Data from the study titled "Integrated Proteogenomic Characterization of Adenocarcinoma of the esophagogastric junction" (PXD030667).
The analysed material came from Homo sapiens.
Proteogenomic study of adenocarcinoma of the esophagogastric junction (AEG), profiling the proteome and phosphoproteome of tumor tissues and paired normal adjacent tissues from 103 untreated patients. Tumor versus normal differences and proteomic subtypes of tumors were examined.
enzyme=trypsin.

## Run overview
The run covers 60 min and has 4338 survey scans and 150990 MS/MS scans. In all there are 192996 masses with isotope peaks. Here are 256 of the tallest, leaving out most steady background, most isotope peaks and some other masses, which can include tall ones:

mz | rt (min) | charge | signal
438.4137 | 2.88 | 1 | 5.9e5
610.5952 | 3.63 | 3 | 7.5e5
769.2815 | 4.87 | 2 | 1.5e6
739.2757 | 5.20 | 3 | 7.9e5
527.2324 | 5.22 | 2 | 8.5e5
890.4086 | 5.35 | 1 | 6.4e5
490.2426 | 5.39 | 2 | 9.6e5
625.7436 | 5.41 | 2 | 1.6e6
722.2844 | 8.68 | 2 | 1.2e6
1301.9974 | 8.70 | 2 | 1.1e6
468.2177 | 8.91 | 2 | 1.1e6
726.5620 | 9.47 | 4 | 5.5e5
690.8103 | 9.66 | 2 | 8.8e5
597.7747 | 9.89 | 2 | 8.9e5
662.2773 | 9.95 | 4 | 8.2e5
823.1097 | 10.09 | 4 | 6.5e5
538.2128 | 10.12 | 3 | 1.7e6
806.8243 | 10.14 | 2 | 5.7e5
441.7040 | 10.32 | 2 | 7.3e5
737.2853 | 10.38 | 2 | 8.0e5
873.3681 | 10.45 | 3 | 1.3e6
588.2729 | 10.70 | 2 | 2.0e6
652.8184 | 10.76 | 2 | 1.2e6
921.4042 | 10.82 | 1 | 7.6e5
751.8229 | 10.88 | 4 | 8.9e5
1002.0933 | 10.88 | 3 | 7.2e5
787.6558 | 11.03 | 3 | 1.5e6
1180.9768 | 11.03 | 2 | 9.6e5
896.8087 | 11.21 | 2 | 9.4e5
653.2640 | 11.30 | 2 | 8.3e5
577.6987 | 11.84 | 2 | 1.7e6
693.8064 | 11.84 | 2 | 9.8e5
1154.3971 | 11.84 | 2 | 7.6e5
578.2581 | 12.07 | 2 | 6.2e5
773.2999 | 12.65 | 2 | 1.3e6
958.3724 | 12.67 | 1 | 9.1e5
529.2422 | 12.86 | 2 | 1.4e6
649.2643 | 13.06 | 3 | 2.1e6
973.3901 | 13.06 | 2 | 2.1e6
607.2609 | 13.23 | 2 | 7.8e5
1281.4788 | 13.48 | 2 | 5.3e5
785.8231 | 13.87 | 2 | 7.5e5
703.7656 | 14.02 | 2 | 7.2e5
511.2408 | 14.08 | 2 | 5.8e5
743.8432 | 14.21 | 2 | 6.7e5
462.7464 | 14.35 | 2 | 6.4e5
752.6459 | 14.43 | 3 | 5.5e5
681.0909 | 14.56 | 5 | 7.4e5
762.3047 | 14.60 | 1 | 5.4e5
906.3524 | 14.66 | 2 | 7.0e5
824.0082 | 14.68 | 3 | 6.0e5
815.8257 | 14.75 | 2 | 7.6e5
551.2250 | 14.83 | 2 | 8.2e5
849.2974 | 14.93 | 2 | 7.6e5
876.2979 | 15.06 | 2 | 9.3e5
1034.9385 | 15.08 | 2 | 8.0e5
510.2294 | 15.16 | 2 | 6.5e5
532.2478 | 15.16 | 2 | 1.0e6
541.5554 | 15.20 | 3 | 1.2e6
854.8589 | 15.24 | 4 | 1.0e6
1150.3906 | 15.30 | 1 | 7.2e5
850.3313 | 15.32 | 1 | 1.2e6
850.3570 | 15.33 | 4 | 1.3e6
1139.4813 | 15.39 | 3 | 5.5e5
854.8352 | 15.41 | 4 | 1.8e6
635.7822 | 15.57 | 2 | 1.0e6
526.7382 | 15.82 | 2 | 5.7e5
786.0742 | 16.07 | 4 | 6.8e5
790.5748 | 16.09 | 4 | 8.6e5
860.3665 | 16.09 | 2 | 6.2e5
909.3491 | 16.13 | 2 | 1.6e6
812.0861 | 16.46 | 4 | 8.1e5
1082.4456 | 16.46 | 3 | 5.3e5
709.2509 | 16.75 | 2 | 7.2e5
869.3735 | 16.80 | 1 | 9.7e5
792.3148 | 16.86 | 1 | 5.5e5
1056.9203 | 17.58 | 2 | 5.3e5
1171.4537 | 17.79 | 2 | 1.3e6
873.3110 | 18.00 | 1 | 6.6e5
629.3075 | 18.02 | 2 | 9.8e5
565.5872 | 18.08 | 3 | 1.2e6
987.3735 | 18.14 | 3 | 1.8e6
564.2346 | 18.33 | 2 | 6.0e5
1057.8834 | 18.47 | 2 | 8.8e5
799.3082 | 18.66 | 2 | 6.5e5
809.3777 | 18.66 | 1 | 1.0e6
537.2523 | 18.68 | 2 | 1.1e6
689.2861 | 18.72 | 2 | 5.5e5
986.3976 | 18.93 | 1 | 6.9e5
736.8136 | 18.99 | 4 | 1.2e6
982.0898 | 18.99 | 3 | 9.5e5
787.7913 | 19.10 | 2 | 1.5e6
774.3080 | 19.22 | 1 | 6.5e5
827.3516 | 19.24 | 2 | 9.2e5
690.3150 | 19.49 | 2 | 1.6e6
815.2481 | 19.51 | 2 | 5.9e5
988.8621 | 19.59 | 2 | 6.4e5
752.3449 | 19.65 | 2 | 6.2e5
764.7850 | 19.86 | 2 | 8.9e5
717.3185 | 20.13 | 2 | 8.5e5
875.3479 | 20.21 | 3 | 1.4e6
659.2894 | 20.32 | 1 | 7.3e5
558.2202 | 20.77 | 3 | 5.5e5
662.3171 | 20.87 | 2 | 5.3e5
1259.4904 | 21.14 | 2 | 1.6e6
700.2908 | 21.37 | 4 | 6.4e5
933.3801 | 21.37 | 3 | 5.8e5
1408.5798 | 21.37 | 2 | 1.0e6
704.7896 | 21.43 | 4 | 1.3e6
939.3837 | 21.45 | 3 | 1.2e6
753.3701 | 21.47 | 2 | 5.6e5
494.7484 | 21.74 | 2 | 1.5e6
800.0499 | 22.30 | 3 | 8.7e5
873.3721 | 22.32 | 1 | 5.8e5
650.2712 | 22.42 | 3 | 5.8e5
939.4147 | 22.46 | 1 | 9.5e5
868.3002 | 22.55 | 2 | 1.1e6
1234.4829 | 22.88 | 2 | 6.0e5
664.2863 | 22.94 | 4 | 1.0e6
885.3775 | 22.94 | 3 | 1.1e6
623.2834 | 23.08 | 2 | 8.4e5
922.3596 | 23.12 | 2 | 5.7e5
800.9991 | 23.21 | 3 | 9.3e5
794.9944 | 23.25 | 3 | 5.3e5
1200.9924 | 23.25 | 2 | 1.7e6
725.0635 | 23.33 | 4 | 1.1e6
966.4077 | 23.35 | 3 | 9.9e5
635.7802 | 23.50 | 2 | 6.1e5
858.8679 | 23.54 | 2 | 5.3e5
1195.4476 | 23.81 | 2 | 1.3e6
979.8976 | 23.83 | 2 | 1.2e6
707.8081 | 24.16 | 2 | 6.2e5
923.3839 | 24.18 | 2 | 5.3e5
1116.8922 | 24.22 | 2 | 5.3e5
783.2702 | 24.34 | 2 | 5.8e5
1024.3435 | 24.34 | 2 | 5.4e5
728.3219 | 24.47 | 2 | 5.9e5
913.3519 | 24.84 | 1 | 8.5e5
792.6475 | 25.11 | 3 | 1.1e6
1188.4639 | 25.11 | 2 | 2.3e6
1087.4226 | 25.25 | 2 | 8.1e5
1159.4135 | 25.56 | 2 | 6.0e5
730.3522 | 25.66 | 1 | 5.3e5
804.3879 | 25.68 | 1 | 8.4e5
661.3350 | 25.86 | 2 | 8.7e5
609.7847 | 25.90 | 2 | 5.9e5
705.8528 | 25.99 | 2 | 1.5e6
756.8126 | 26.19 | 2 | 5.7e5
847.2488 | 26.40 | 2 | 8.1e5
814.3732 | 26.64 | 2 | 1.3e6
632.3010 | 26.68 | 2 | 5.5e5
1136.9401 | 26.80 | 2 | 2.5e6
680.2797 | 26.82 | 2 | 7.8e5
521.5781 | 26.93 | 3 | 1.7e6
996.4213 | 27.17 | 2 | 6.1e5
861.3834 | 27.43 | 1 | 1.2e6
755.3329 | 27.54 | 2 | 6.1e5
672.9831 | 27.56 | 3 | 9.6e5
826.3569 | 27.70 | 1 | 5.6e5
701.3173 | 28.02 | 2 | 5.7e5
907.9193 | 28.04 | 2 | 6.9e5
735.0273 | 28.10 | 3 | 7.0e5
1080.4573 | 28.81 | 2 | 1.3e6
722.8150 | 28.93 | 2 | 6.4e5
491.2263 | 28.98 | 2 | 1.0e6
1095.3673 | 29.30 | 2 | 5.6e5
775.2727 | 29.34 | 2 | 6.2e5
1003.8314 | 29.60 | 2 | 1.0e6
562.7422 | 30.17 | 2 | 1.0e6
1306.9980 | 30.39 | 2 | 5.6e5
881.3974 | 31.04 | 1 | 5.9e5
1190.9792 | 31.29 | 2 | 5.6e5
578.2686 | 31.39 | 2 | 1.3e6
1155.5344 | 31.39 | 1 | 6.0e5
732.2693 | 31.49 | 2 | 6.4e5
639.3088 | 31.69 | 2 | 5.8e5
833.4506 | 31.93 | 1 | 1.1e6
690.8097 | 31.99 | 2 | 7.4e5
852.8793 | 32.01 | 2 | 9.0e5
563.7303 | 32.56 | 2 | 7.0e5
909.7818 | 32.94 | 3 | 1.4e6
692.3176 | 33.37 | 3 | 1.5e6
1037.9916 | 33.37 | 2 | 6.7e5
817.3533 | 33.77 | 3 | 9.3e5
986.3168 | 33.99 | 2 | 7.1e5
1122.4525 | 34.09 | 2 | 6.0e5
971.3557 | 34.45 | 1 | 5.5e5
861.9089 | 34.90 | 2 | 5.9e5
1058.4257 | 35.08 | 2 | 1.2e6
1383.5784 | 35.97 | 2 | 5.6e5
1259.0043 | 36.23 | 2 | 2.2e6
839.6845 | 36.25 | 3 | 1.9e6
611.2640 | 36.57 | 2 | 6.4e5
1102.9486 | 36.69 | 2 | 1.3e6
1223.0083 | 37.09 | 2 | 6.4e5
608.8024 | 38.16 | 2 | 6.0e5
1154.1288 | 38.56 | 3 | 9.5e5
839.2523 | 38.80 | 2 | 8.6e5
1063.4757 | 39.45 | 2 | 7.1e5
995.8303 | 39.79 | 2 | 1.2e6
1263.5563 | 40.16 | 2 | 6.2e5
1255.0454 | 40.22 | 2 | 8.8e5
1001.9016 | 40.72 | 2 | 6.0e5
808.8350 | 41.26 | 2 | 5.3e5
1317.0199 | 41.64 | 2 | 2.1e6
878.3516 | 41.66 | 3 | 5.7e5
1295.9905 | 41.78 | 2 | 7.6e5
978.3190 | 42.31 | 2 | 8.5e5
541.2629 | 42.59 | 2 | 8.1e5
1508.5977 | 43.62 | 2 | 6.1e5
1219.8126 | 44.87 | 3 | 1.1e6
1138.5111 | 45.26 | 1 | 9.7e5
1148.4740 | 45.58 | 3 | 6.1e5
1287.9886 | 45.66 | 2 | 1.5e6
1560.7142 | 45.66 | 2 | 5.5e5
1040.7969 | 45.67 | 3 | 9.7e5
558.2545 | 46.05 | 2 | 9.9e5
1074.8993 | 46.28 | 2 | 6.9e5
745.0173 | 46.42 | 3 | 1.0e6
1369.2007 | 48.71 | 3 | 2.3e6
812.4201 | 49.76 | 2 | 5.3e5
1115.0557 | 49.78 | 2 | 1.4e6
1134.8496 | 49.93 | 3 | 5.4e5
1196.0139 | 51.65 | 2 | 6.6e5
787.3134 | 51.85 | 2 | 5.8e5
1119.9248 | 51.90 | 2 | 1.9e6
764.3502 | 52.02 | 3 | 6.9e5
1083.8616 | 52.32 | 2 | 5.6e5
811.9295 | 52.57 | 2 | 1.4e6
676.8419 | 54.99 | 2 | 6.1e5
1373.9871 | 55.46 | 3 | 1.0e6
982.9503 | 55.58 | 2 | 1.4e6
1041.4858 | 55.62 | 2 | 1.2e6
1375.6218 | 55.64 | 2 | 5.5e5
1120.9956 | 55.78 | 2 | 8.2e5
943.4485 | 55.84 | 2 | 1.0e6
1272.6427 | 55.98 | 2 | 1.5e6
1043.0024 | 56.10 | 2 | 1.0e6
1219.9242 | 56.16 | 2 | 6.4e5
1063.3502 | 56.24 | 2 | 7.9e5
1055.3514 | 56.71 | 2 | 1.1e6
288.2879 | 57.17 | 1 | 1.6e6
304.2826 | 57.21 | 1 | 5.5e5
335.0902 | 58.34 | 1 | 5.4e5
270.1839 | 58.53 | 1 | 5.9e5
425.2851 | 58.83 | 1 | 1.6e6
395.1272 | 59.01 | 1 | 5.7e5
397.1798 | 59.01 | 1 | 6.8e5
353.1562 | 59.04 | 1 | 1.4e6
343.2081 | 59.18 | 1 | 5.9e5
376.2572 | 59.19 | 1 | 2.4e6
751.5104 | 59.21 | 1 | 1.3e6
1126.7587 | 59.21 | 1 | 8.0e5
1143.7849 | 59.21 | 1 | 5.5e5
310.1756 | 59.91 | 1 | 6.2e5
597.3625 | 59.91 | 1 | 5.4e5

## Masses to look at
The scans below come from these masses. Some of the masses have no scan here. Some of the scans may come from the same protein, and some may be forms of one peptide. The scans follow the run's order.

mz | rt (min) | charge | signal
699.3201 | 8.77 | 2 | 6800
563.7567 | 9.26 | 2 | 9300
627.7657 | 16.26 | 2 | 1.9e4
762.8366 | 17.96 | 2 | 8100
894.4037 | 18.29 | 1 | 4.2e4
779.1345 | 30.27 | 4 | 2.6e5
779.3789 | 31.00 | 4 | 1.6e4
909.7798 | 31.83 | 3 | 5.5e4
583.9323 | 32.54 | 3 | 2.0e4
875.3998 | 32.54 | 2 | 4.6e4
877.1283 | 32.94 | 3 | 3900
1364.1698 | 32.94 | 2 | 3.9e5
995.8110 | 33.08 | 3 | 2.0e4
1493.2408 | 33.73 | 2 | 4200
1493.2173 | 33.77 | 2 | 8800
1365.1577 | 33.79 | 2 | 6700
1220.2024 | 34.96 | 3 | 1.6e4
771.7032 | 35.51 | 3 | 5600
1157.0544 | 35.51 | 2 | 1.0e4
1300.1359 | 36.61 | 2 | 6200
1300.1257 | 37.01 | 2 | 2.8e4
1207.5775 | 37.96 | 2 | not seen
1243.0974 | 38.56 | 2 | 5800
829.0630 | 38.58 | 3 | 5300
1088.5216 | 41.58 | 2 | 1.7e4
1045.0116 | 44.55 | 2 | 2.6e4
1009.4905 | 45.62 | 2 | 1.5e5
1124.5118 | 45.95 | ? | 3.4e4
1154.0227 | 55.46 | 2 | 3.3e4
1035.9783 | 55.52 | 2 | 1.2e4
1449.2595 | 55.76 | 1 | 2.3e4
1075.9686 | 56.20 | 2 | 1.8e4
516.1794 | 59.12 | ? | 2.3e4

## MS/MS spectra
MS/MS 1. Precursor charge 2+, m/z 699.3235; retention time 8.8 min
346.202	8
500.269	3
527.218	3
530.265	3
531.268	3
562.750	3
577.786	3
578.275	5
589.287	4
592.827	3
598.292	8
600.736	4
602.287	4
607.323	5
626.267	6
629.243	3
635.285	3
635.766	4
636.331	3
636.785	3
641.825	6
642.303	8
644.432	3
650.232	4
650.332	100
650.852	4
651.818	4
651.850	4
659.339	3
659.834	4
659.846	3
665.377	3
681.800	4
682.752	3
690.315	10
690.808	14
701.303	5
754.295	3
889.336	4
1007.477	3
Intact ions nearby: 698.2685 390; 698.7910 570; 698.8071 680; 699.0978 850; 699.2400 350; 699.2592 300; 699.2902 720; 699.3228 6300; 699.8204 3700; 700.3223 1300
Fragment assignments:
346.20,y3
589.29,y5
626.27,b10++
592.83,y10-H3PO4++
598.29,b5-H3PO4
650.33,precursor-H3PO4++
690.32,precursor-H2O++
690.81,precursor-NH3++
Best match: DRKES[+79.9663]LNEAQK, 98%

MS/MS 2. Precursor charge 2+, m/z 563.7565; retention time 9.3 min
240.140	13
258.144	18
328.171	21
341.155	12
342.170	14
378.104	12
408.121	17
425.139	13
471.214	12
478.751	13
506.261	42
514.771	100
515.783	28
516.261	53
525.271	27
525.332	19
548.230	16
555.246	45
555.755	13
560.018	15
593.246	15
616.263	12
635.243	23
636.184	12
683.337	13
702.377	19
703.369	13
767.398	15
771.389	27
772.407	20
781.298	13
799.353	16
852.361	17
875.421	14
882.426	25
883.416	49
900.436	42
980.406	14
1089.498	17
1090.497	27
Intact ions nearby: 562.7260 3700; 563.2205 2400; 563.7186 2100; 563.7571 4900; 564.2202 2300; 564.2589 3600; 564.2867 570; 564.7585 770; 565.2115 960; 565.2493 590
Fragment assignments:
702.38,y6
258.14,b2
425.14,b3
781.30,b6
852.36,b7
980.41,b8
771.39,y7-H3PO4
900.44,y8-H3PO4
408.12,b3-NH3
635.24,b5-NH3
683.34,b6-H3PO4
342.17,b6-H3PO4++
882.43,b8-H3PO4
514.77,precursor-H3PO4++
555.25,precursor-NH3++
Best match: KES[+79.9663]LNEAQK, 99%

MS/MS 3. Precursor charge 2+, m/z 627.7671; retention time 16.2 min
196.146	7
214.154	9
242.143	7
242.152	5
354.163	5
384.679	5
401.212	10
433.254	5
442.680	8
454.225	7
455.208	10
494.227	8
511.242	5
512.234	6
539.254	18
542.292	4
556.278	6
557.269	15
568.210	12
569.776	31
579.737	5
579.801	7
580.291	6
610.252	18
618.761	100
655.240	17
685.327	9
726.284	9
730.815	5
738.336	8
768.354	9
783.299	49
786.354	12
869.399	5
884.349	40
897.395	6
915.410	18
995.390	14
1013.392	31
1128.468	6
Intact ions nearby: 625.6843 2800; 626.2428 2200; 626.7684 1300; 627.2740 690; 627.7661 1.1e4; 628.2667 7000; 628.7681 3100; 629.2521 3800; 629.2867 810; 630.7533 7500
Fragment assignments:
401.21,y3
568.21,y4
655.24,y5
726.28,y6
783.30,y7
884.35,y8
442.68,y8++
1013.39,y9
242.15,b2
557.27,y5-H3PO4
685.33,y7-H3PO4
915.41,y9-H3PO4
995.39,y9-H2O
354.16,b3-NH3
454.23,b4-H2O
455.21,b4-NH3
511.24,b5-H2O
512.23,b5-NH3
214.15,a2
618.76,precursor-H2O++
Best match: QLETGASS[+79.9663]PER, 98%

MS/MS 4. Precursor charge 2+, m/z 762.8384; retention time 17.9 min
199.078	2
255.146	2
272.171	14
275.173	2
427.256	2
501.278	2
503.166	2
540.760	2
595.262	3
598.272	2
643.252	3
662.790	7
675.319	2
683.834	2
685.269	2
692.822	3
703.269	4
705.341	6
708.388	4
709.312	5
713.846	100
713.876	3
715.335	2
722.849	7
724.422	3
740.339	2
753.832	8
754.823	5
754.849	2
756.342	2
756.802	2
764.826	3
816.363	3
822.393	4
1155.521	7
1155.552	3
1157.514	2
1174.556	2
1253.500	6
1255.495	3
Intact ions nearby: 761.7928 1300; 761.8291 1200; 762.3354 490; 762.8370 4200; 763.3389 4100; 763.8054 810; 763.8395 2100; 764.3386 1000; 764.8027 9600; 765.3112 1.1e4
Fragment assignments:
272.17,y2
595.26,y4
1253.50,b10
255.15,y2-NH3
1155.55,b10-H3PO4
713.85,precursor-H3PO4++
753.83,precursor-H2O++
Best match: MEAFPWAPRS[+79.9663]PR, 60%

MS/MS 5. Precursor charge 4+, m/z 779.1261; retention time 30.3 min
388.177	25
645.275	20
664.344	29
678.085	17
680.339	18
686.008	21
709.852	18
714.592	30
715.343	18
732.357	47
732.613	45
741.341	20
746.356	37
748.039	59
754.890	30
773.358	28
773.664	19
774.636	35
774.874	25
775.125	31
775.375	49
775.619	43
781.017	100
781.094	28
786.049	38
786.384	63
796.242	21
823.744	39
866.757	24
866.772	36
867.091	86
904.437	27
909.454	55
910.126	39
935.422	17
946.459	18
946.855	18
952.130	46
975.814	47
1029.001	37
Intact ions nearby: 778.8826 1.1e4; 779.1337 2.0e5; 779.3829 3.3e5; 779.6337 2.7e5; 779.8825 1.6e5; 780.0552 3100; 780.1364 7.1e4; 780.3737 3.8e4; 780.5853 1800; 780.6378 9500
Fragment assignments:
686.01,y19+++
786.05,y22+++
823.74,y23+++
866.77,y24+++
909.45,y25+++
952.13,y26+++
975.81,y27+++
388.18,b4
645.28,b6
741.34,b7-NH3
774.64,precursor-H2O++++
774.87,precursor-NH3++++
775.13,precursor-NH3++++ 13C
775.38,precursor-NH3++++ 13C2
775.62,precursor-NH3++++ 13C3
786.38,y22+++ 13C
Best match: STAQQELDGKPAS[+79.9663]PTPVIVASHTANKEEK, 30%; alternatively STAQQELDGKPASPT[+79.9663]PVIVASHTANKEEK, 10%

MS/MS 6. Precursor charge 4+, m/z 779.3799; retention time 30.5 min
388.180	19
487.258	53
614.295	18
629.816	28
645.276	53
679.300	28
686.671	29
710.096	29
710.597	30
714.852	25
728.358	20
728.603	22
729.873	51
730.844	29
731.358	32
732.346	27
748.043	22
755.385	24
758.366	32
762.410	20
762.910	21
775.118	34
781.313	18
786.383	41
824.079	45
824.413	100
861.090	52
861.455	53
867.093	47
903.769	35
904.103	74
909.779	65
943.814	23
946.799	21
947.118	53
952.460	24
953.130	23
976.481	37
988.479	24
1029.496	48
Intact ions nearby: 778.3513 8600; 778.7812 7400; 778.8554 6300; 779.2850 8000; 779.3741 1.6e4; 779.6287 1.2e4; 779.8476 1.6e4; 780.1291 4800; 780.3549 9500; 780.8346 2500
Fragment assignments: -
Best match: unknown

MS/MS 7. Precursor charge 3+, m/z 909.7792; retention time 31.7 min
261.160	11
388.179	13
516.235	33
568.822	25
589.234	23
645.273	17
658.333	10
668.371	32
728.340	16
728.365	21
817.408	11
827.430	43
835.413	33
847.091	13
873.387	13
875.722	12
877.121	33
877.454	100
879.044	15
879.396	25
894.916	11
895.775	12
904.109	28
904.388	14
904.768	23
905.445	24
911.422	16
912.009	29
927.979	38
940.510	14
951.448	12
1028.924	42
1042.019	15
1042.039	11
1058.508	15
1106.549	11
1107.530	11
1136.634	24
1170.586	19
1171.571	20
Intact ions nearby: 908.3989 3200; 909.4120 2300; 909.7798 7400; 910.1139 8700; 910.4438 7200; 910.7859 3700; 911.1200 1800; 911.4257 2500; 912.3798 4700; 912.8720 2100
Fragment assignments:
261.16,y2
728.37,y7
827.43,y8
940.51,y9
1136.63,y11
568.82,y11++
835.41,y16++
927.98,y18++
1042.04,y20++
1106.55,y21++
1170.59,y22++
847.09,y24+++
388.18,b4
516.24,b5
645.27,b6
873.39,b8
1058.51,b10
877.12,precursor-H3PO4+++
904.11,precursor-NH3+++
877.45,precursor-H3PO4+++ 13C
Best match: STAQQELDGKPAS[+79.9663]PTPVIVASHTANK, 50%; alternatively STAQQELDGKPASPT[+79.9663]PVIVASHTANK, 40%

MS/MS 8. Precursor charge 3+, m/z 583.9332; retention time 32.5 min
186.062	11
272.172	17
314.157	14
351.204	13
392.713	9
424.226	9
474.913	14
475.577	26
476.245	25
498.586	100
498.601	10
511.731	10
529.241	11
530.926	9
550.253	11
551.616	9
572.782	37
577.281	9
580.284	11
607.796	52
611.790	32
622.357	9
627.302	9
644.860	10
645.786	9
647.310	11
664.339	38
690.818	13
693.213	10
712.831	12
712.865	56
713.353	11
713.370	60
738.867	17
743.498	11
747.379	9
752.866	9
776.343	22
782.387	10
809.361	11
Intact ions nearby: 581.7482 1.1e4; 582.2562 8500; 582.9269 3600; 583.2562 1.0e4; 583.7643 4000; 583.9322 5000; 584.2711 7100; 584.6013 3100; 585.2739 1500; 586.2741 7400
Fragment assignments:
272.17,y2
627.30,y5
314.16,y5++
607.80,y10++
664.34,y11++
712.87,y12++
475.58,y12+++
747.38,y13-H3PO4++
622.36,b7-H3PO4
782.39,b8-H3PO4
690.82,b13-H3PO4++
713.37,y12++ 13C
Best match: SAS[+79.9663]PLALC[+57.0215]SRPEEPR, 85%; alternatively S[+79.9663]ASPLALC[+57.0215]SRPEEPR, 10%

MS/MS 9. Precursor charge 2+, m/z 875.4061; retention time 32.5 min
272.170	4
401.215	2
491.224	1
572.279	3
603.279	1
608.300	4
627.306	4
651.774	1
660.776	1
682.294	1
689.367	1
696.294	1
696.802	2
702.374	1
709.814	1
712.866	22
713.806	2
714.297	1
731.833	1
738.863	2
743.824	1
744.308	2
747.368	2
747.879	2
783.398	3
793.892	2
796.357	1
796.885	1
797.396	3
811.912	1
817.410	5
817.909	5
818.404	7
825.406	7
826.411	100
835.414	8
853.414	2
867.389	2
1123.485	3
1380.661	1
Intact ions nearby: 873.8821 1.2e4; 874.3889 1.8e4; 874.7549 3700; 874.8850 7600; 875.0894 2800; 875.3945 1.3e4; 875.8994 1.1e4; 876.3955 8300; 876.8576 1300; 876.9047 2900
Same neutral mass as scan 8, in a different charge state and at about the same time. The peaks in common include that scan's y2, y5 and y12++.
Fragment assignments:
272.17,y2
401.22,y3
627.31,y5
783.40,y6
572.28,y9++
712.87,y12++
796.36,y13++
1123.49,b10
853.41,y7-NH3
747.37,y13-H3PO4++
1380.66,b13-H3PO4
826.41,precursor-H3PO4++
Best match: SAS[+79.9663]PLALC[+57.0215]SRPEEPR, 95%

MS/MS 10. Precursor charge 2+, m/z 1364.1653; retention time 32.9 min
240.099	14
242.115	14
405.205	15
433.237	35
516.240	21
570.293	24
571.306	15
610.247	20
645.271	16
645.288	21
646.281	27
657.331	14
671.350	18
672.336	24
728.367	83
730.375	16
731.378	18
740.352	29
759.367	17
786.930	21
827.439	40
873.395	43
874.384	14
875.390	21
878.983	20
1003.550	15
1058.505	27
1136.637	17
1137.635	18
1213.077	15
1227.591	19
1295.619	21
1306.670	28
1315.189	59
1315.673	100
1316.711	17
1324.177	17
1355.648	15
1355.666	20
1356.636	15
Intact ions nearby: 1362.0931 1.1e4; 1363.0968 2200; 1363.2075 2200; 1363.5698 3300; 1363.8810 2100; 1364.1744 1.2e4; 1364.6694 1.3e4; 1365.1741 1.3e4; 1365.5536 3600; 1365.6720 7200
Fragment assignments:
433.24,y4
570.29,y5
657.33,y6
728.37,y7
827.44,y8
1136.64,y11
516.24,b5
645.29,b6
873.40,b8
1058.51,b10
1316.71,y13-H3PO4
878.98,y18-H3PO4++
242.12,b3-H2O
740.35,b7-H2O
1295.62,b13-H2O
1315.19,precursor-H3PO4++
1355.67,precursor-NH3++
1137.64,y11 13C
Best match: STAQQELDGKPASPT[+79.9663]PVIVASHTANK, 45%; alternatively STAQQELDGKPAS[+79.9663]PTPVIVASHTANK, 45%

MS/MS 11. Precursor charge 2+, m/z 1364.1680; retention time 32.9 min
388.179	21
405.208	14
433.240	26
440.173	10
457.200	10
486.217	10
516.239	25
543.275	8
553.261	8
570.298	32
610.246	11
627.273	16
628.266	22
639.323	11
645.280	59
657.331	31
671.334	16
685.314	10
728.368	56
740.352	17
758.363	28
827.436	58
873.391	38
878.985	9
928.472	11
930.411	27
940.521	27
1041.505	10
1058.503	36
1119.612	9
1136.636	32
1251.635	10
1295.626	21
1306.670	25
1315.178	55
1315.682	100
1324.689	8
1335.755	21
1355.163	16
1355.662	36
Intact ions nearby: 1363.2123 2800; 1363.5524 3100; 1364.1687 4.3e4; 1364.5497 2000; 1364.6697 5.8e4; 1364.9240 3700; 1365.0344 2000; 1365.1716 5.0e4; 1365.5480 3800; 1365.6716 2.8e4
Fragment assignments:
433.24,y4
570.30,y5
657.33,y6
728.37,y7
827.44,y8
940.52,y9
1136.64,y11
388.18,b4
516.24,b5
645.28,b6
758.36,b7
873.39,b8
930.41,b9
1058.50,b10
639.32,y6-H2O
1119.61,y11-NH3
878.99,y18-H3PO4++
627.27,b6-H2O
740.35,b7-H2O
1295.63,b13-H3PO4
1315.18,precursor-H3PO4++
1355.16,precursor-H2O++
1355.66,precursor-NH3++
457.20,int(AQQE)
486.22,int(QELD)
1315.68,precursor-H3PO4++ 13C
Best match: STAQQELDGKPAS[+79.9663]PTPVIVASHTANK, 70%; alternatively STAQQELDGKPASPT[+79.9663]PVIVASHTANK, 25%

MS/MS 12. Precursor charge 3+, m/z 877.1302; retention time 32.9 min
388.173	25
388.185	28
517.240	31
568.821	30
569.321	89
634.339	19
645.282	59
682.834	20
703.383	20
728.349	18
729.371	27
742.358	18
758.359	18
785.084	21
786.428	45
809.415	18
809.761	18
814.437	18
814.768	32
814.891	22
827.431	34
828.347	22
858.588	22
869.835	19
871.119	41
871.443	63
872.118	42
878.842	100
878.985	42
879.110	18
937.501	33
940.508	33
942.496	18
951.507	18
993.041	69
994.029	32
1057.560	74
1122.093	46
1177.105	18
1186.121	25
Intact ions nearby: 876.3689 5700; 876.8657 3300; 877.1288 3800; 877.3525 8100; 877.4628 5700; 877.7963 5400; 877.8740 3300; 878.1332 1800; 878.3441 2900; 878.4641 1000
Fragment assignments:
827.43,y8
940.51,y9
568.82,y11++
786.43,y16++
878.99,y18++
993.04,y20++
1057.56,y21++
388.19,b4
645.28,b6
758.36,b7
951.51,b19++
809.42,y8-H2O
1177.11,y23-NH3++
942.50,b19-H2O++
871.12,precursor-H2O+++
871.44,precursor-NH3+++
Best match: STAQQELDGKPAS[-18.0106]PTPVIVASHTANK, 25%; alternatively STAQQELDGKPASPT[-18.0106]PVIVASHTANK, 10%

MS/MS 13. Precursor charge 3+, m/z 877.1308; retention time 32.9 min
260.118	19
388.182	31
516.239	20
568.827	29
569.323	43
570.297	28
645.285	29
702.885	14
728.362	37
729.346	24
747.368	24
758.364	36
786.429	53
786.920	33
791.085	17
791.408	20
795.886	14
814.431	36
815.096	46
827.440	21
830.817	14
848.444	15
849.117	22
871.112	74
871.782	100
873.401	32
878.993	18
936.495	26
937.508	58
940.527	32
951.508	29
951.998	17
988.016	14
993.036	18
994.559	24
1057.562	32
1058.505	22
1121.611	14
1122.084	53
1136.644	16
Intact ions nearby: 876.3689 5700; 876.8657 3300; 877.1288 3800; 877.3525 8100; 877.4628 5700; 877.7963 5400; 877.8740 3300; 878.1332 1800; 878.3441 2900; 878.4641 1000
Fragment assignments:
570.30,y5
728.36,y7
827.44,y8
940.53,y9
1136.64,y11
568.83,y11++
786.43,y16++
878.99,y18++
936.50,y19++
993.04,y20++
1057.56,y21++
1121.61,y22++
814.43,y24+++
388.18,b4
516.24,b5
645.29,b6
758.36,b7
873.40,b8
1058.51,b10
747.37,b15++
795.89,b16++
951.51,b19++
871.11,precursor-H2O+++
Best match: STAQQELDGKPAS[-18.0106]PTPVIVASHTANK, 25%; alternatively STAQQELDGKPASPT[-18.0106]PVIVASHTANK, 10%

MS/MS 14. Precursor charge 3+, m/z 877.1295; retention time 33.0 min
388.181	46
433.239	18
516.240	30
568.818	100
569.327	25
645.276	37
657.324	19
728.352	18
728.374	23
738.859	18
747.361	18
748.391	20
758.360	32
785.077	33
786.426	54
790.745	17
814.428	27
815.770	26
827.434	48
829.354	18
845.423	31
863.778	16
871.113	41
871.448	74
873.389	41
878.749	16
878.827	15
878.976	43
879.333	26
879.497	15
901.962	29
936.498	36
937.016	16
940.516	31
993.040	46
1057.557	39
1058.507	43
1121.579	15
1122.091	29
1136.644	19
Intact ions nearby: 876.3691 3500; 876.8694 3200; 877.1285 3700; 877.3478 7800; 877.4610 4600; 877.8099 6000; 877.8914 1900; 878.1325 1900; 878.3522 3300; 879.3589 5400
Fragment assignments:
433.24,y4
657.32,y6
728.37,y7
827.43,y8
940.52,y9
1136.64,y11
568.82,y11++
786.43,y16++
878.98,y18++
936.50,y19++
993.04,y20++
1057.56,y21++
1121.58,y22++
790.75,y23+++
814.43,y24+++
388.18,b4
516.24,b5
645.28,b6
758.36,b7
873.39,b8
1058.51,b10
747.36,b15++
845.42,b17++
901.96,b18++
871.11,precursor-H2O+++
871.45,precursor-NH3+++
Best match: STAQQELDGKPAS[-18.0106]PTPVIVASHTANK, 25%; alternatively STAQQELDGKPASPT[-18.0106]PVIVASHTANK, 10%

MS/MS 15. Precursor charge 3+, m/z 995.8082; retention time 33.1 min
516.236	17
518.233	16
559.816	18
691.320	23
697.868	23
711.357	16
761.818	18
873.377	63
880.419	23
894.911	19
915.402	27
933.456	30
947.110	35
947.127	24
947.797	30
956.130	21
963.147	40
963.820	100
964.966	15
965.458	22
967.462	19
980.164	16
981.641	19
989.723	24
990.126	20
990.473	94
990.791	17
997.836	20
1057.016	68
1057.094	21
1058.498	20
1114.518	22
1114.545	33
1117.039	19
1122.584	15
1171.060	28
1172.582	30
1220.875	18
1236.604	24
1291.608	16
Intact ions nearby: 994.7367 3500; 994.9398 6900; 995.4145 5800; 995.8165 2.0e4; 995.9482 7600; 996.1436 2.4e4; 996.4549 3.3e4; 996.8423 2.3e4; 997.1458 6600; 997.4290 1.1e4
Fragment assignments:
691.32,y6
915.40,y8
697.87,y13++
880.42,y16++
1057.02,y20++
1114.55,y21++
1171.06,y22++
516.24,b5
873.38,b8
1058.50,b10
963.15,precursor-H3PO4+++
990.13,precursor-NH3+++
Best match: STAQQELDGKPAS[+79.9663]PTPVIVASHTANKEE, 60%; alternatively STAQQELDGKPASPT[+79.9663]PVIVASHTANKEE, 30%

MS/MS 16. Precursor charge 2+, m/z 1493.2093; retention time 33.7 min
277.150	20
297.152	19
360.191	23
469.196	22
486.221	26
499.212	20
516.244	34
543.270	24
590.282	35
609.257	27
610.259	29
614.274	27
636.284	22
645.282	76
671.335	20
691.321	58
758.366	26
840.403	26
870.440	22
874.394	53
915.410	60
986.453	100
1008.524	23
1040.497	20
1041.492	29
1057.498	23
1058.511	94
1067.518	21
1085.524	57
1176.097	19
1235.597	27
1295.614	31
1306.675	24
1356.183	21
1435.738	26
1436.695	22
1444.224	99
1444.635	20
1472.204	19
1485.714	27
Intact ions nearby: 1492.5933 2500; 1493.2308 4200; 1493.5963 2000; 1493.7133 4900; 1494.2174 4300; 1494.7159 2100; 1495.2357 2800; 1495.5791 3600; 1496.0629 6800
Fragment assignments:
590.28,y5
691.32,y6
915.41,y8
986.45,y9
1085.52,y10
1235.60,y23++
516.24,b5
645.28,b6
758.37,b7
1058.51,b10
1067.52,y10-H2O
499.21,b5-NH3
1040.50,b10-H2O
1041.49,b10-NH3
1295.61,b13-H3PO4
1444.22,precursor-H3PO4++
486.22,int(QELD)
Best match: STAQQELDGKPAS[+79.9663]PTPVIVASHTANKEE, 70%; alternatively STAQQELDGKPASPT[+79.9663]PVIVASHTANKEE, 20%

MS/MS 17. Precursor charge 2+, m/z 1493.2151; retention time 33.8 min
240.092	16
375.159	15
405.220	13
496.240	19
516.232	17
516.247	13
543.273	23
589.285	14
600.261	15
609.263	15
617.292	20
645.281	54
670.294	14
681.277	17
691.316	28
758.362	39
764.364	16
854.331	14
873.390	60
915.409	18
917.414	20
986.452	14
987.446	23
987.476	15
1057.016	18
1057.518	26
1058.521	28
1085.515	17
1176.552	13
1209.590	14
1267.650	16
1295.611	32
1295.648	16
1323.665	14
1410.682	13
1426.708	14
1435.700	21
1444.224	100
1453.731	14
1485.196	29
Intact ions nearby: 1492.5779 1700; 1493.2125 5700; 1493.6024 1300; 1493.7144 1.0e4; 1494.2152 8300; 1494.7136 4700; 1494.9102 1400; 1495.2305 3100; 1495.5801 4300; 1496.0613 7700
Fragment assignments:
691.32,y6
915.41,y8
986.45,y9
1085.52,y10
1057.02,y20++
516.25,b5
645.28,b6
758.36,b7
873.39,b8
1058.52,b10
1209.59,b12-NH3
1295.61,b13-H3PO4
1410.68,b27-H2O++
1444.22,precursor-H3PO4++
1057.52,y20++ 13C
Best match: STAQQELDGKPAS[+79.9663]PTPVIVASHTANKEE, 65%; alternatively STAQQELDGKPASPT[+79.9663]PVIVASHTANKEE, 25%

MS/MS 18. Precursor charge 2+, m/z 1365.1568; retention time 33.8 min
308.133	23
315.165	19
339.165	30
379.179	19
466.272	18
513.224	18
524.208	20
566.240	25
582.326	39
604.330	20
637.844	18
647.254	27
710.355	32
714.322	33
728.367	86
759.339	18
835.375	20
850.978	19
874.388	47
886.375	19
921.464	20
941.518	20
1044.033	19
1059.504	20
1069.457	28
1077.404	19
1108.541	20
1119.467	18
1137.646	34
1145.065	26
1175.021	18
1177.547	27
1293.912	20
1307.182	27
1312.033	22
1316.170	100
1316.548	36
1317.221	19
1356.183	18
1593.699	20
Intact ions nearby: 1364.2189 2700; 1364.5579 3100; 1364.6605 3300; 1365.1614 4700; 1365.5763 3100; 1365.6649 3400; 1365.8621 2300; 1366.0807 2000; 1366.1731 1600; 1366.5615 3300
Fragment assignments:
728.37,y7
315.17,y3-NH3
710.36,y7-H2O
850.98,y17-NH3++
Best match: S[+79.9663]TAQQELDGKPASPTPVIVASHTANK selected as M+2, 25%; alternatively S[+79.9663]TAQQELDGKPASPTPVIVASHTAN[+0.9840]K selected as M+1, 10%; alternatively S[+79.9663]TAQQ[+0.9840]ELDGKPASPTPVIVASHTANK selected as M+1, 10%; alternatively S[+79.9663]TAQ[+0.9840]QELDGKPASPTPVIVASHTANK selected as M+1, 10%

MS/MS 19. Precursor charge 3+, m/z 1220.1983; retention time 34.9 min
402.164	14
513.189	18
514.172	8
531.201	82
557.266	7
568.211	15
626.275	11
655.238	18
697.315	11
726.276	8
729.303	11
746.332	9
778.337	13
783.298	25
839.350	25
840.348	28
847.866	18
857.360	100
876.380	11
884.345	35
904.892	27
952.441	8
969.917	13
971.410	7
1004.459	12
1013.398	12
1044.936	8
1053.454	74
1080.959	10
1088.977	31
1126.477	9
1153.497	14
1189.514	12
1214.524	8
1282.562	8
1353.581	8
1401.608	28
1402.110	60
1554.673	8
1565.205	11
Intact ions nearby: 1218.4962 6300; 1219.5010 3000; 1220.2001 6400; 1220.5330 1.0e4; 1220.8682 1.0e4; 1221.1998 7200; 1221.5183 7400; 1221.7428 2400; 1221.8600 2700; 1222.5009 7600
Compared with scan 3, the neutral mass is about 2404.05 Da heavier. Recurring here: scan 3's y4, y5, y6, y7, y8 and y9.
Fragment assignments:
568.21,y4
655.24,y5
726.28,y6
783.30,y7
884.35,y8
1013.40,y9
1126.48,y10
847.87,y15++
876.38,y16++
904.89,y17++
1053.45,y20++
1088.98,y21++
1153.50,y22++
1401.61,y27++
402.16,b4
531.20,b5
729.30,b7
857.36,b8
1282.56,b12
1353.58,b13
557.27,y5-H3PO4
1004.46,y20-H3PO4++
1044.94,y20-NH3++
513.19,b5-H2O
514.17,b5-NH3
839.35,b8-H2O
840.35,b8-NH3
1214.52,precursor-NH3+++
626.28,int(PEQAAE)
1402.11,y27++ 13C
Best match: DSQAEPTQPEQAAEAPAEGGPQTNQLETGASS[+79.9663]PER, 98%

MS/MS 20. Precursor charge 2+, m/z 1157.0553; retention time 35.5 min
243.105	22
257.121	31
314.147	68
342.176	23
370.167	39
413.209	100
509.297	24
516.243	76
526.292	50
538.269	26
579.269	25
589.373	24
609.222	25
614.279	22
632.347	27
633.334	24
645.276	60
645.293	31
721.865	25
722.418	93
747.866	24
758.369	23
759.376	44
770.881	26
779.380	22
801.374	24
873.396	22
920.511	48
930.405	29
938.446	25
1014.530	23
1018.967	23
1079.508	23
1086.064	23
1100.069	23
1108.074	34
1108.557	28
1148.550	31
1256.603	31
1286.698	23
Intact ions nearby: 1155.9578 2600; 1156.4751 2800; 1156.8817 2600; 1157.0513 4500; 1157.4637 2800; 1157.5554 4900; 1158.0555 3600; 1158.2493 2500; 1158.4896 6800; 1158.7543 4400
Fragment assignments:
243.11,y2
314.15,y3
413.21,y4
526.29,y5
722.42,y7
920.51,y9
516.24,b5
645.28,b6
758.37,b7
873.40,b8
930.41,b9
1079.51,b21++
1018.97,y19-NH3++
370.17,b4-H2O
1108.07,precursor-H3PO4++
1148.55,precursor-NH3++
257.12,int(QQ)
Best match: STAQQELDGKPAS[+79.9663]PTPVIVASH, 99%

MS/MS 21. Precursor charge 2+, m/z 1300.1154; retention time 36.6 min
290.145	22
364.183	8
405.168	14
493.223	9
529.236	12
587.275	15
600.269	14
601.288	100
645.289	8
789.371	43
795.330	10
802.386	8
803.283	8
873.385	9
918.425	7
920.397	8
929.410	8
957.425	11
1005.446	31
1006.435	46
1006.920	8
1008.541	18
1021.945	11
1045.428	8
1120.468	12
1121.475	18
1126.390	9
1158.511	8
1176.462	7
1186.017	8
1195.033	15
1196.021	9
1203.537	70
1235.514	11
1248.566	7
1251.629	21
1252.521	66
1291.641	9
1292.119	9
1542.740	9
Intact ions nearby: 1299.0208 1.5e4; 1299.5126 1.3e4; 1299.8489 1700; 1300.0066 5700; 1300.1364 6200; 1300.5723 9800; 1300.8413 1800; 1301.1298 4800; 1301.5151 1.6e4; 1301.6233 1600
Fragment assignments:
529.24,y5
600.27,y6
1008.54,y10
645.29,b6
873.39,b8
Best match: STAQQELDGKPAS[+79.9663]PTPVIVASHTAN, 30%; alternatively S[+79.9663]TAQQELDGKPASPTPVIVASHTAN, 15%; alternatively STAQQELDGKPASPT[+79.9663]PVIVASHTAN, 15%

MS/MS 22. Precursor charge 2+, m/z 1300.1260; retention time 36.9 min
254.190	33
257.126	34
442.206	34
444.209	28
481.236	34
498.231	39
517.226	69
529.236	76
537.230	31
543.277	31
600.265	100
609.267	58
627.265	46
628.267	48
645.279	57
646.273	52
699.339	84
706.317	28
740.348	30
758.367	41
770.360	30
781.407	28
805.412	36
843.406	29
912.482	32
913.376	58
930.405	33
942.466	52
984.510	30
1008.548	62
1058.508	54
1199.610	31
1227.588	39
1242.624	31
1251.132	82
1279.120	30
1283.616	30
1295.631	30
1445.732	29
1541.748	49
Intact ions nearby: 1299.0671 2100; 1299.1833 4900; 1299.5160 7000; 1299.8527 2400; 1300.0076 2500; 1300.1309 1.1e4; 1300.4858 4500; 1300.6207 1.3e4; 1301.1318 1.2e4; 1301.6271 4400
Against scan 20, the neutral mass is about 286.14 Da heavier. The peaks in common include scan 20's b6, b7 and b9. Shifted by that mass: that scan's y2 to 529.24 (y5 here), y4 to 699.34 (y7 here), y7 to 1008.55 (y10 here).
Fragment assignments:
442.21,y4
529.24,y5
600.27,y6
699.34,y7
1008.55,y10
1541.75,y15
645.28,b6
758.37,b7
930.41,b9
1058.51,b10
498.23,b5-H2O
627.27,b6-H2O
628.27,b6-NH3
740.35,b7-H2O
913.38,b9-NH3
1295.63,b13-H3PO4
1251.13,precursor-H3PO4++
257.13,int(QQ)
Best match: STAQQELDGKPAS[+79.9663]PTPVIVASHTAN, 70%; alternatively STAQQELDGKPASPT[+79.9663]PVIVASHTAN, 20%

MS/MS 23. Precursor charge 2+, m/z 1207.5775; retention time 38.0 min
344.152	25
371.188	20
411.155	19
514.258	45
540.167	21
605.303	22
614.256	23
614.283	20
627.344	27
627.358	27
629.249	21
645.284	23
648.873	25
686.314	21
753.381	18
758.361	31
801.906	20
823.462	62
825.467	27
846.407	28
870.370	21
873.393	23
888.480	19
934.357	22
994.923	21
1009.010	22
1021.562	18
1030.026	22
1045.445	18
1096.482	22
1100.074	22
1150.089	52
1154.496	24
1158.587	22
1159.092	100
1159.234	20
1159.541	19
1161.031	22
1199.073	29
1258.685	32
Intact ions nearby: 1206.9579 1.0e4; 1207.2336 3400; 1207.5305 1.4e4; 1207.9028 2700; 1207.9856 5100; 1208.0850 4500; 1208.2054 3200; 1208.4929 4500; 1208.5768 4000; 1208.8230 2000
Against scan 20, the neutral mass is about 101.04 Da heavier. Recurring here: scan 20's b6, b7 and b8. Shifted by that mass: that scan's y2 to 344.15 (y3 here), y4 to 514.26 (y5 here), y5 to 627.34 (y6 here), y7 to 823.46 (y8 here), y9 to 1021.56 (y10 here).
Fragment assignments:
344.15,y3
514.26,y5
627.34,y6
823.46,y8
1021.56,y10
645.28,b6
758.36,b7
873.39,b8
1258.69,y13-H3PO4
1158.59,precursor-H3PO4++
1199.07,precursor-NH3++
371.19,int(QEL)
Best match: STAQQELDGKPAS[+79.9663]PTPVIVASHT, 90%

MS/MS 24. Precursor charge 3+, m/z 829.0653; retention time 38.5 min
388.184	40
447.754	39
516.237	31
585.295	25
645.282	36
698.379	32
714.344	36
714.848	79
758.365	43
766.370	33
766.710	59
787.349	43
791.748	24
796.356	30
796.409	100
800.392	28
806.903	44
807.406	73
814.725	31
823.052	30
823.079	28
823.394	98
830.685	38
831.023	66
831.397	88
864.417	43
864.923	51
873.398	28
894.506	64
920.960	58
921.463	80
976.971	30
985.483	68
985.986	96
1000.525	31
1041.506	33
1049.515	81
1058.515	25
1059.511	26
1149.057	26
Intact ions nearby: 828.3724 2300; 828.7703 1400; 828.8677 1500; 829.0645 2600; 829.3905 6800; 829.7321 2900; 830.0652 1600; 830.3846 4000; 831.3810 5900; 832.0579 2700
Relative to scan 23, the neutral mass is about 71.03 Da heavier. The peaks in common include that scan's b6, b7 and b8. Shifted by that mass: scan 23's y5 to 585.30 (y6 here), y6 to 698.38 (y7 here), y8 to 894.51 (y9 here).
Fragment assignments:
585.30,y6
698.38,y7
894.51,y9
447.75,y9++
714.34,y14++
806.90,y16++
864.42,y17++
920.96,y18++
985.48,y19++
1049.52,y20++
1149.06,y22++
766.37,y22+++
388.18,b4
516.24,b5
645.28,b6
758.37,b7
873.40,b8
1058.52,b10
796.36,b15++
976.97,y19-NH3++
1000.53,y20-H3PO4++
787.35,b15-H2O++
796.41,precursor-H3PO4+++
823.39,precursor-NH3+++
766.71,y22+++ 13C
807.41,y16++ 13C
864.92,y17++ 13C
921.46,y18++ 13C
985.99,y19++ 13C
1059.51,b10 13C
Best match: STAQQELDGKPAS[+79.9663]PTPVIVASHTA, 75%; alternatively STAQQELDGKPASPT[+79.9663]PVIVASHTA, 15%

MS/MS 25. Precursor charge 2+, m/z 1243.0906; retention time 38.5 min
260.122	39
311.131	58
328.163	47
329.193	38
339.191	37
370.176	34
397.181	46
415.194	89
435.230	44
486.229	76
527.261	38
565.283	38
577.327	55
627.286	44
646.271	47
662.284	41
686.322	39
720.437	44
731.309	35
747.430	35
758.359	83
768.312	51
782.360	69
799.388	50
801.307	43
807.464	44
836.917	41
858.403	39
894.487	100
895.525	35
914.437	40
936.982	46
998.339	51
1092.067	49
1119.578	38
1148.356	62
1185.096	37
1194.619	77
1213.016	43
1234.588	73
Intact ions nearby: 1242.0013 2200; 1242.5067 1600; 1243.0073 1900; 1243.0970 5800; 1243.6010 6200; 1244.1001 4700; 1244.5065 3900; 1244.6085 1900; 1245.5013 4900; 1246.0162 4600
Fragment assignments:
328.16,y3
415.19,y4
486.23,y5
894.49,y9
397.18,y4-H2O
936.98,y19-NH3++
370.18,b4-H3PO4
1234.59,precursor-NH3++
Best match: S[+79.9663]TAQQELDGKPASPTPVIVASHTA, 45%; alternatively STAQQELDGKPAS[+79.9663]PTPVIVASHTA, 5%

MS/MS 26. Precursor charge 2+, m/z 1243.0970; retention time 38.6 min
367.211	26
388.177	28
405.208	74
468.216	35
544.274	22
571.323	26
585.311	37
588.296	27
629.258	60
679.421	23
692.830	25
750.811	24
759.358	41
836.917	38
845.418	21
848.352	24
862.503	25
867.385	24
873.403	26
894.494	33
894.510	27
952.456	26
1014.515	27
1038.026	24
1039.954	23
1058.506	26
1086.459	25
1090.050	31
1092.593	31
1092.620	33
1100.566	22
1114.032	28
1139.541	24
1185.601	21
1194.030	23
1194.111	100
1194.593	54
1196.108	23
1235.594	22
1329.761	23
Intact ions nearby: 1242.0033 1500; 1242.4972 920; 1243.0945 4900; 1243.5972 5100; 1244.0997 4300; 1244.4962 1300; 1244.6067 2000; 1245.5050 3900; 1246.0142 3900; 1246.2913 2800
Against scan 23, the neutral mass is about 71.04 Da heavier. Shared peaks include scan 23's b8. Moved by the same mass: that scan's y8 to 894.51 (y9 here), y10 to 1092.59 (y11 here).
Fragment assignments:
894.51,y9
1092.59,y11
388.18,b4
873.40,b8
1058.51,b10
468.22,y5-H2O
845.42,b17-H3PO4++
1139.54,b22-NH3++
1194.11,precursor-H3PO4++
Best match: STAQQELDGKPAS[+79.9663]PTPVIVASHTA, 75%

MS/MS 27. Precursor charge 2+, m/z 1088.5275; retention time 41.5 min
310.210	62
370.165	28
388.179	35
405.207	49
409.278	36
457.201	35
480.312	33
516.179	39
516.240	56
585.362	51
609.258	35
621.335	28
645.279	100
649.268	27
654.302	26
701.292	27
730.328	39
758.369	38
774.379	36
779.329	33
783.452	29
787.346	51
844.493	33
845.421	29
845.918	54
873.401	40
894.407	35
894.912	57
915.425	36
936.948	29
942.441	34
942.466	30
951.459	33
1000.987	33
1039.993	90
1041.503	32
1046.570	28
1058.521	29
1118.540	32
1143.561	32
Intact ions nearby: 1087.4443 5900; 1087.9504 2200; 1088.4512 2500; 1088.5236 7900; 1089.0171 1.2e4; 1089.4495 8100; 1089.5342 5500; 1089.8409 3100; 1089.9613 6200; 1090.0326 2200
Against scan 20, the neutral mass is about 137.06 Da lighter. The peaks in common include that scan's b5, b6, b7 and b8. Moved by the same mass: that scan's y7 to 585.36 (y6 here), y9 to 783.45 (y8 here).
Fragment assignments:
585.36,y6
783.45,y8
1118.54,y11
388.18,b4
516.24,b5
645.28,b6
758.37,b7
873.40,b8
1058.52,b10
894.41,b17++
370.17,b4-H2O
1041.50,b10-NH3
787.35,b15-H2O++
845.42,b17-H3PO4++
942.44,b18-NH3++
310.21,int(PVI)
409.28,int(PVIV)
457.20,int(AQQE)
480.31,int(PVIVA)
845.92,b17-H3PO4++ 13C
894.91,b17++ 13C
Best match: STAQQELDGKPAS[+79.9663]PTPVIVAS, 90%

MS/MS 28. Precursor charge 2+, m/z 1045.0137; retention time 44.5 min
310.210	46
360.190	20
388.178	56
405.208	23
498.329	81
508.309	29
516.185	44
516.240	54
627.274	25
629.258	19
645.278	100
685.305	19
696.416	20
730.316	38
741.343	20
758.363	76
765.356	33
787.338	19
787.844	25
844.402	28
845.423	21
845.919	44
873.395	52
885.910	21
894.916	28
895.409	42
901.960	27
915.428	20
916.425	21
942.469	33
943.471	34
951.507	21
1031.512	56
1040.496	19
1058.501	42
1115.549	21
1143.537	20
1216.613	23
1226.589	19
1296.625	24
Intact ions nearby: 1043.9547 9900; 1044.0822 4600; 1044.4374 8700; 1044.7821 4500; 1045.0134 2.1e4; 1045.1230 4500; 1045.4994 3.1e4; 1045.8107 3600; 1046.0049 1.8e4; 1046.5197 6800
Relative to scan 27, the neutral mass is about 87.03 Da lighter. The peaks in common include scan 27's b4, b5, b6, b7, b8 and b10. Shifted by that mass: that scan's y6 to 498.33 (y5 here), y8 to 696.42 (y7 here), y11 to 1031.51 (y10 here).
Fragment assignments:
498.33,y5
696.42,y7
1031.51,y10
1216.61,y12
388.18,b4
516.24,b5
645.28,b6
758.36,b7
873.40,b8
1058.50,b10
1226.59,b12
845.42,y8-H2O
942.47,y18-NH3++
627.27,b6-H2O
741.34,b7-NH3
1040.50,b10-H2O
787.34,b15-H2O++
787.84,b15-NH3++
885.91,b17-NH3++
901.96,b18-H3PO4++
951.51,b19-H3PO4++
310.21,int(PVI)
508.31,int(PTPVI)
Best match: STAQQELDGKPAS[+79.9663]PTPVIVA, 98%

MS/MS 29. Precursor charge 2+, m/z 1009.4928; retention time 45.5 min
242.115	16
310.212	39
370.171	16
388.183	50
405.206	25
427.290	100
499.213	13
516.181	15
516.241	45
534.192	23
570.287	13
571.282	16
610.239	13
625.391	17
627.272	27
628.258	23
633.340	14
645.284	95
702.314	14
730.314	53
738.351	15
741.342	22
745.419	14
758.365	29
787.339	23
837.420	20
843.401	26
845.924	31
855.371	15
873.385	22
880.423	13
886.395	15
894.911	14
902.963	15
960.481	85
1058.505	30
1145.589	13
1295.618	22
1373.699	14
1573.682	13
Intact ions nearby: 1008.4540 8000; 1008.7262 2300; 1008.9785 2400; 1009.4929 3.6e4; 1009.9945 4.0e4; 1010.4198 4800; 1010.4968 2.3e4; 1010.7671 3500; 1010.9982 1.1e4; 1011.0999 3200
Compared with scan 28, the neutral mass is about 71.04 Da lighter. The peaks in common include scan 28's b4, b5, b6, b7, b8 and b10. Moved by the same mass: that scan's y5 to 427.29 (y4 here), y10 to 960.48 (y9 here), y12 to 1145.59 (y11 here).
Fragment assignments:
427.29,y4
625.39,y6
960.48,y9
1145.59,y11
1373.70,y13
388.18,b4
516.24,b5
645.28,b6
758.37,b7
873.39,b8
1058.51,b10
242.12,b3-H2O
370.17,b4-H2O
499.21,b5-NH3
627.27,b6-H2O
628.26,b6-NH3
741.34,b7-NH3
855.37,b8-H2O
1295.62,b13-H3PO4
1573.68,b15-H2O
787.34,b15-H2O++
310.21,int(PVI)
534.19,int(PAS[+79.9663]PT)
Best match: STAQQELDGKPAS[+79.9663]PTPVIV, 90%

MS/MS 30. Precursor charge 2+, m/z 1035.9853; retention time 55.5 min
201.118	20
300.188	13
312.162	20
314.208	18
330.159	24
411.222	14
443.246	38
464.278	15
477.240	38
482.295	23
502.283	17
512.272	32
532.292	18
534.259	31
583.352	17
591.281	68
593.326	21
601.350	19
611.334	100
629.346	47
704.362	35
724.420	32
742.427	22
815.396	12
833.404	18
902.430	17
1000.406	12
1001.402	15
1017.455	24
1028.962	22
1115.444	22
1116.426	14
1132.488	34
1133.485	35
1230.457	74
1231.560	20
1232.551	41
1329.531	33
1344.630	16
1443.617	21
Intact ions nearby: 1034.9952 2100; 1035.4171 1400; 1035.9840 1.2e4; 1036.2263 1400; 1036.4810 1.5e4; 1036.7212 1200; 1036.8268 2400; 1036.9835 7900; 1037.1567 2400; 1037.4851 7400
Fragment assignments:
477.24,y5
534.26,y6
591.28,y7
704.36,y8
833.40,y9
1000.41,y10
1115.44,y11
1230.46,y12
1329.53,y13
201.12,b2
314.21,b3
443.25,b4
629.35,b6
742.43,b7
815.40,y9-H2O
902.43,y10-H3PO4
1017.46,y11-H3PO4
1132.49,y12-H3PO4
1231.56,y13-H3PO4
1344.63,y14-H3PO4
512.27,b5-H2O
611.33,b6-H2O
724.42,b7-H2O
601.35,a6
300.19,int(SVL)
1001.40,y10 13C
1133.49,y12-H3PO4 13C
Best match: TVLESVLVDDS[+79.9663]ELGGAGSSR, 99%

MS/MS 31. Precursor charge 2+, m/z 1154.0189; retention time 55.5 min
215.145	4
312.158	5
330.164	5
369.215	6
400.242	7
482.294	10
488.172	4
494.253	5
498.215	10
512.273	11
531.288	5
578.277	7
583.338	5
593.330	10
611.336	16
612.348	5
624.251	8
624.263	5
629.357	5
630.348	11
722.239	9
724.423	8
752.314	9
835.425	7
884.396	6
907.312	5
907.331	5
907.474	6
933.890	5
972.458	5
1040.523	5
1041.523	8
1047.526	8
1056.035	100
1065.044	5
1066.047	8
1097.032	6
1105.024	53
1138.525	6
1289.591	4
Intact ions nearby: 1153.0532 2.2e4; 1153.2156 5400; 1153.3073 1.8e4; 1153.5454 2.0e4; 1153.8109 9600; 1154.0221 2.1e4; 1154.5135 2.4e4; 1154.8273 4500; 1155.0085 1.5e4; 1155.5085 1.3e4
Fragment assignments:
498.22,y3
722.24,y5
907.31,y8
629.36,b6
400.24,y3-H3PO4
624.26,y5-H3PO4
752.31,y7-H3PO4
512.27,b5-H2O
611.34,b6-H2O
724.42,b7-H2O
1105.02,precursor-H3PO4++
330.16,int(LES)
Best match: TVLESVLVDDSELGGAGS[+79.9663]S[+79.9663]RR, 85%

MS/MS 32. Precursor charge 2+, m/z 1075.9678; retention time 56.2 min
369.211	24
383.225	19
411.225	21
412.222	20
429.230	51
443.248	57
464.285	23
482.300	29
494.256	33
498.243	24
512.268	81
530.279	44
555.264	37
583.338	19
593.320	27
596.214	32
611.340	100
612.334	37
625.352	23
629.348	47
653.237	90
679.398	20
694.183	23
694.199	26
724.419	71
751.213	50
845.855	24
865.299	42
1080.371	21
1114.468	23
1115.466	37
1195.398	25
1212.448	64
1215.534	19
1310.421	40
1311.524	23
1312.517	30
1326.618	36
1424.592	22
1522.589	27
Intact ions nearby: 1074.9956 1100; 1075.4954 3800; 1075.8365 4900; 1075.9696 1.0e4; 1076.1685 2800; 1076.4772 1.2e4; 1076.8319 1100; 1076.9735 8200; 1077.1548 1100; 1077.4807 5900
Compared with scan 30, this peptide measures about 79.96 Da heavier. Shared peaks include scan 30's b4 and b6. Shifted by that mass: scan 30's y10 to 1080.37, y11 to 1195.40, y12 to 1310.42.
Fragment assignments:
694.20,y6
751.21,y7
1080.37,y10
1195.40,y11
1310.42,y12
1522.59,y14
443.25,b4
530.28,b5
629.35,b6
596.21,y6-H3PO4
653.24,y7-H3PO4
1212.45,y12-H3PO4
1311.52,y13-H3PO4
1424.59,y14-H3PO4
512.27,b5-H2O
611.34,b6-H2O
724.42,b7-H2O
429.23,int(VLES)
1312.52,y13-H3PO4 13C
Best match: TVLESVLVDDSELGGAGS[+79.9663]S[+79.9663]R, 90%

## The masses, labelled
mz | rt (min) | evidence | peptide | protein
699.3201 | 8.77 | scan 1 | DRKES[+79.9663]LNEAQK | SPTA1
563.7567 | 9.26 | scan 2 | KES[+79.9663]LNEAQK | SPTA1
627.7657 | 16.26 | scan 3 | QLETGASS[+79.9663]PER | ZBTB20
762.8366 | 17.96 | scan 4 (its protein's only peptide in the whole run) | MEAFPWAPRS[+79.9663]PR (uncertain) | NANOS1, if the peptide is right (rests on one peptide)
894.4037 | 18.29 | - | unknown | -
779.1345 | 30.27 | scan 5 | STAQQELDGKPAS[+79.9663]PTPVIVASHTANKEEK (only a guess) | COPB2, if the peptide is right
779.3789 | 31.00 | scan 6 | unknown | -
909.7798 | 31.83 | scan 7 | STAQQELDGKPAS[+79.9663]PTPVIVASHTANK (site uncertain) | COPB2
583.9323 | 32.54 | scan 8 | SAS[+79.9663]PLALC[+57.0215]SRPEEPR (site uncertain) | PTGDR2
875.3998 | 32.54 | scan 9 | SAS[+79.9663]PLALC[+57.0215]SRPEEPR | PTGDR2
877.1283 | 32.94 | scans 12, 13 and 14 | STAQQELDGKPAS[-18.0106]PTPVIVASHTANK (only a guess) | COPB2, if the peptide is right
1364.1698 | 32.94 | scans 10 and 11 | STAQQELDGKPAS[+79.9663]PTPVIVASHTANK (site uncertain) | COPB2
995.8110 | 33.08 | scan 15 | STAQQELDGKPAS[+79.9663]PTPVIVASHTANKEE (site uncertain) | COPB2
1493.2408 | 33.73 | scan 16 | STAQQELDGKPAS[+79.9663]PTPVIVASHTANKEE (site uncertain) | COPB2
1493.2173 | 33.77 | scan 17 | STAQQELDGKPAS[+79.9663]PTPVIVASHTANKEE (site uncertain) | COPB2
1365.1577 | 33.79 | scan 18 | S[+79.9663]TAQQELDGKPASPTPVIVASHTANK selected as M+2 (only a guess) | COPB2, if the peptide is right
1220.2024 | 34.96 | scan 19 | DSQAEPTQPEQAAEAPAEGGPQTNQLETGASS[+79.9663]PER | ZBTB20
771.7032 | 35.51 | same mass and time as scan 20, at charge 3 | STAQQELDGKPAS[+79.9663]PTPVIVASH | COPB2
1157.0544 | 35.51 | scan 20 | STAQQELDGKPAS[+79.9663]PTPVIVASH | COPB2
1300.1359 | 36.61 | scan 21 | STAQQELDGKPAS[+79.9663]PTPVIVASHTAN (only a guess) | COPB2, if the peptide is right
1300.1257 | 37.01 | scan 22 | STAQQELDGKPAS[+79.9663]PTPVIVASHTAN (site uncertain) | COPB2
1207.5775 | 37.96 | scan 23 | STAQQELDGKPAS[+79.9663]PTPVIVASHT | COPB2
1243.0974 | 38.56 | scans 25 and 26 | STAQQELDGKPAS[+79.9663]PTPVIVASHTA (uncertain) | COPB2, if the peptide is right
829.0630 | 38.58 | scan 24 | STAQQELDGKPAS[+79.9663]PTPVIVASHTA (site uncertain) | COPB2
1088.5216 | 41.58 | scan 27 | STAQQELDGKPAS[+79.9663]PTPVIVAS | COPB2
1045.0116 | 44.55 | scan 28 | STAQQELDGKPAS[+79.9663]PTPVIVA | COPB2
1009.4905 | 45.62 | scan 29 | STAQQELDGKPAS[+79.9663]PTPVIV | COPB2
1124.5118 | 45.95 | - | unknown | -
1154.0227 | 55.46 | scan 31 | TVLESVLVDDSELGGAGS[+79.9663]S[+79.9663]RR | PTGDR2
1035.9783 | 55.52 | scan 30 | TVLESVLVDDS[+79.9663]ELGGAGSSR | PTGDR2
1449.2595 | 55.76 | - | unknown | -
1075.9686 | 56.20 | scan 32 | TVLESVLVDDSELGGAGS[+79.9663]S[+79.9663]R | PTGDR2
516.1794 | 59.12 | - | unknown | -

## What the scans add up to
- Scans 1 and 2: 2 peptides of Spectrin alpha chain, erythrocytic 1 (SPTA1, P02549). These scans cover residues 1280-1290 of its 2419 residues.
- Scans 3 and 19: 2 peptides of Zinc finger and BTB domain-containing protein 20 (ZBTB20, Q9HC78). These scans cover residues 401-435 of its 741 residues.
- Scans 7, 10, 11, 15, 16, 17, 20, 22, 23, 24, 27, 28 and 29: 9 peptides of Coatomer subunit beta' (COPB2, P35606). These scans cover residues 847-874 of its 906 residues. Scans 5, 12, 13, 14, 18, 21, 25 and 26 may belong here too.
- Scans 8, 9, 30, 31 and 32: 3 peptides of Prostaglandin D2 receptor 2 (PTGDR2, Q9Y5Y4). These scans cover residues 321-341 and 350-364 of its 395 residues.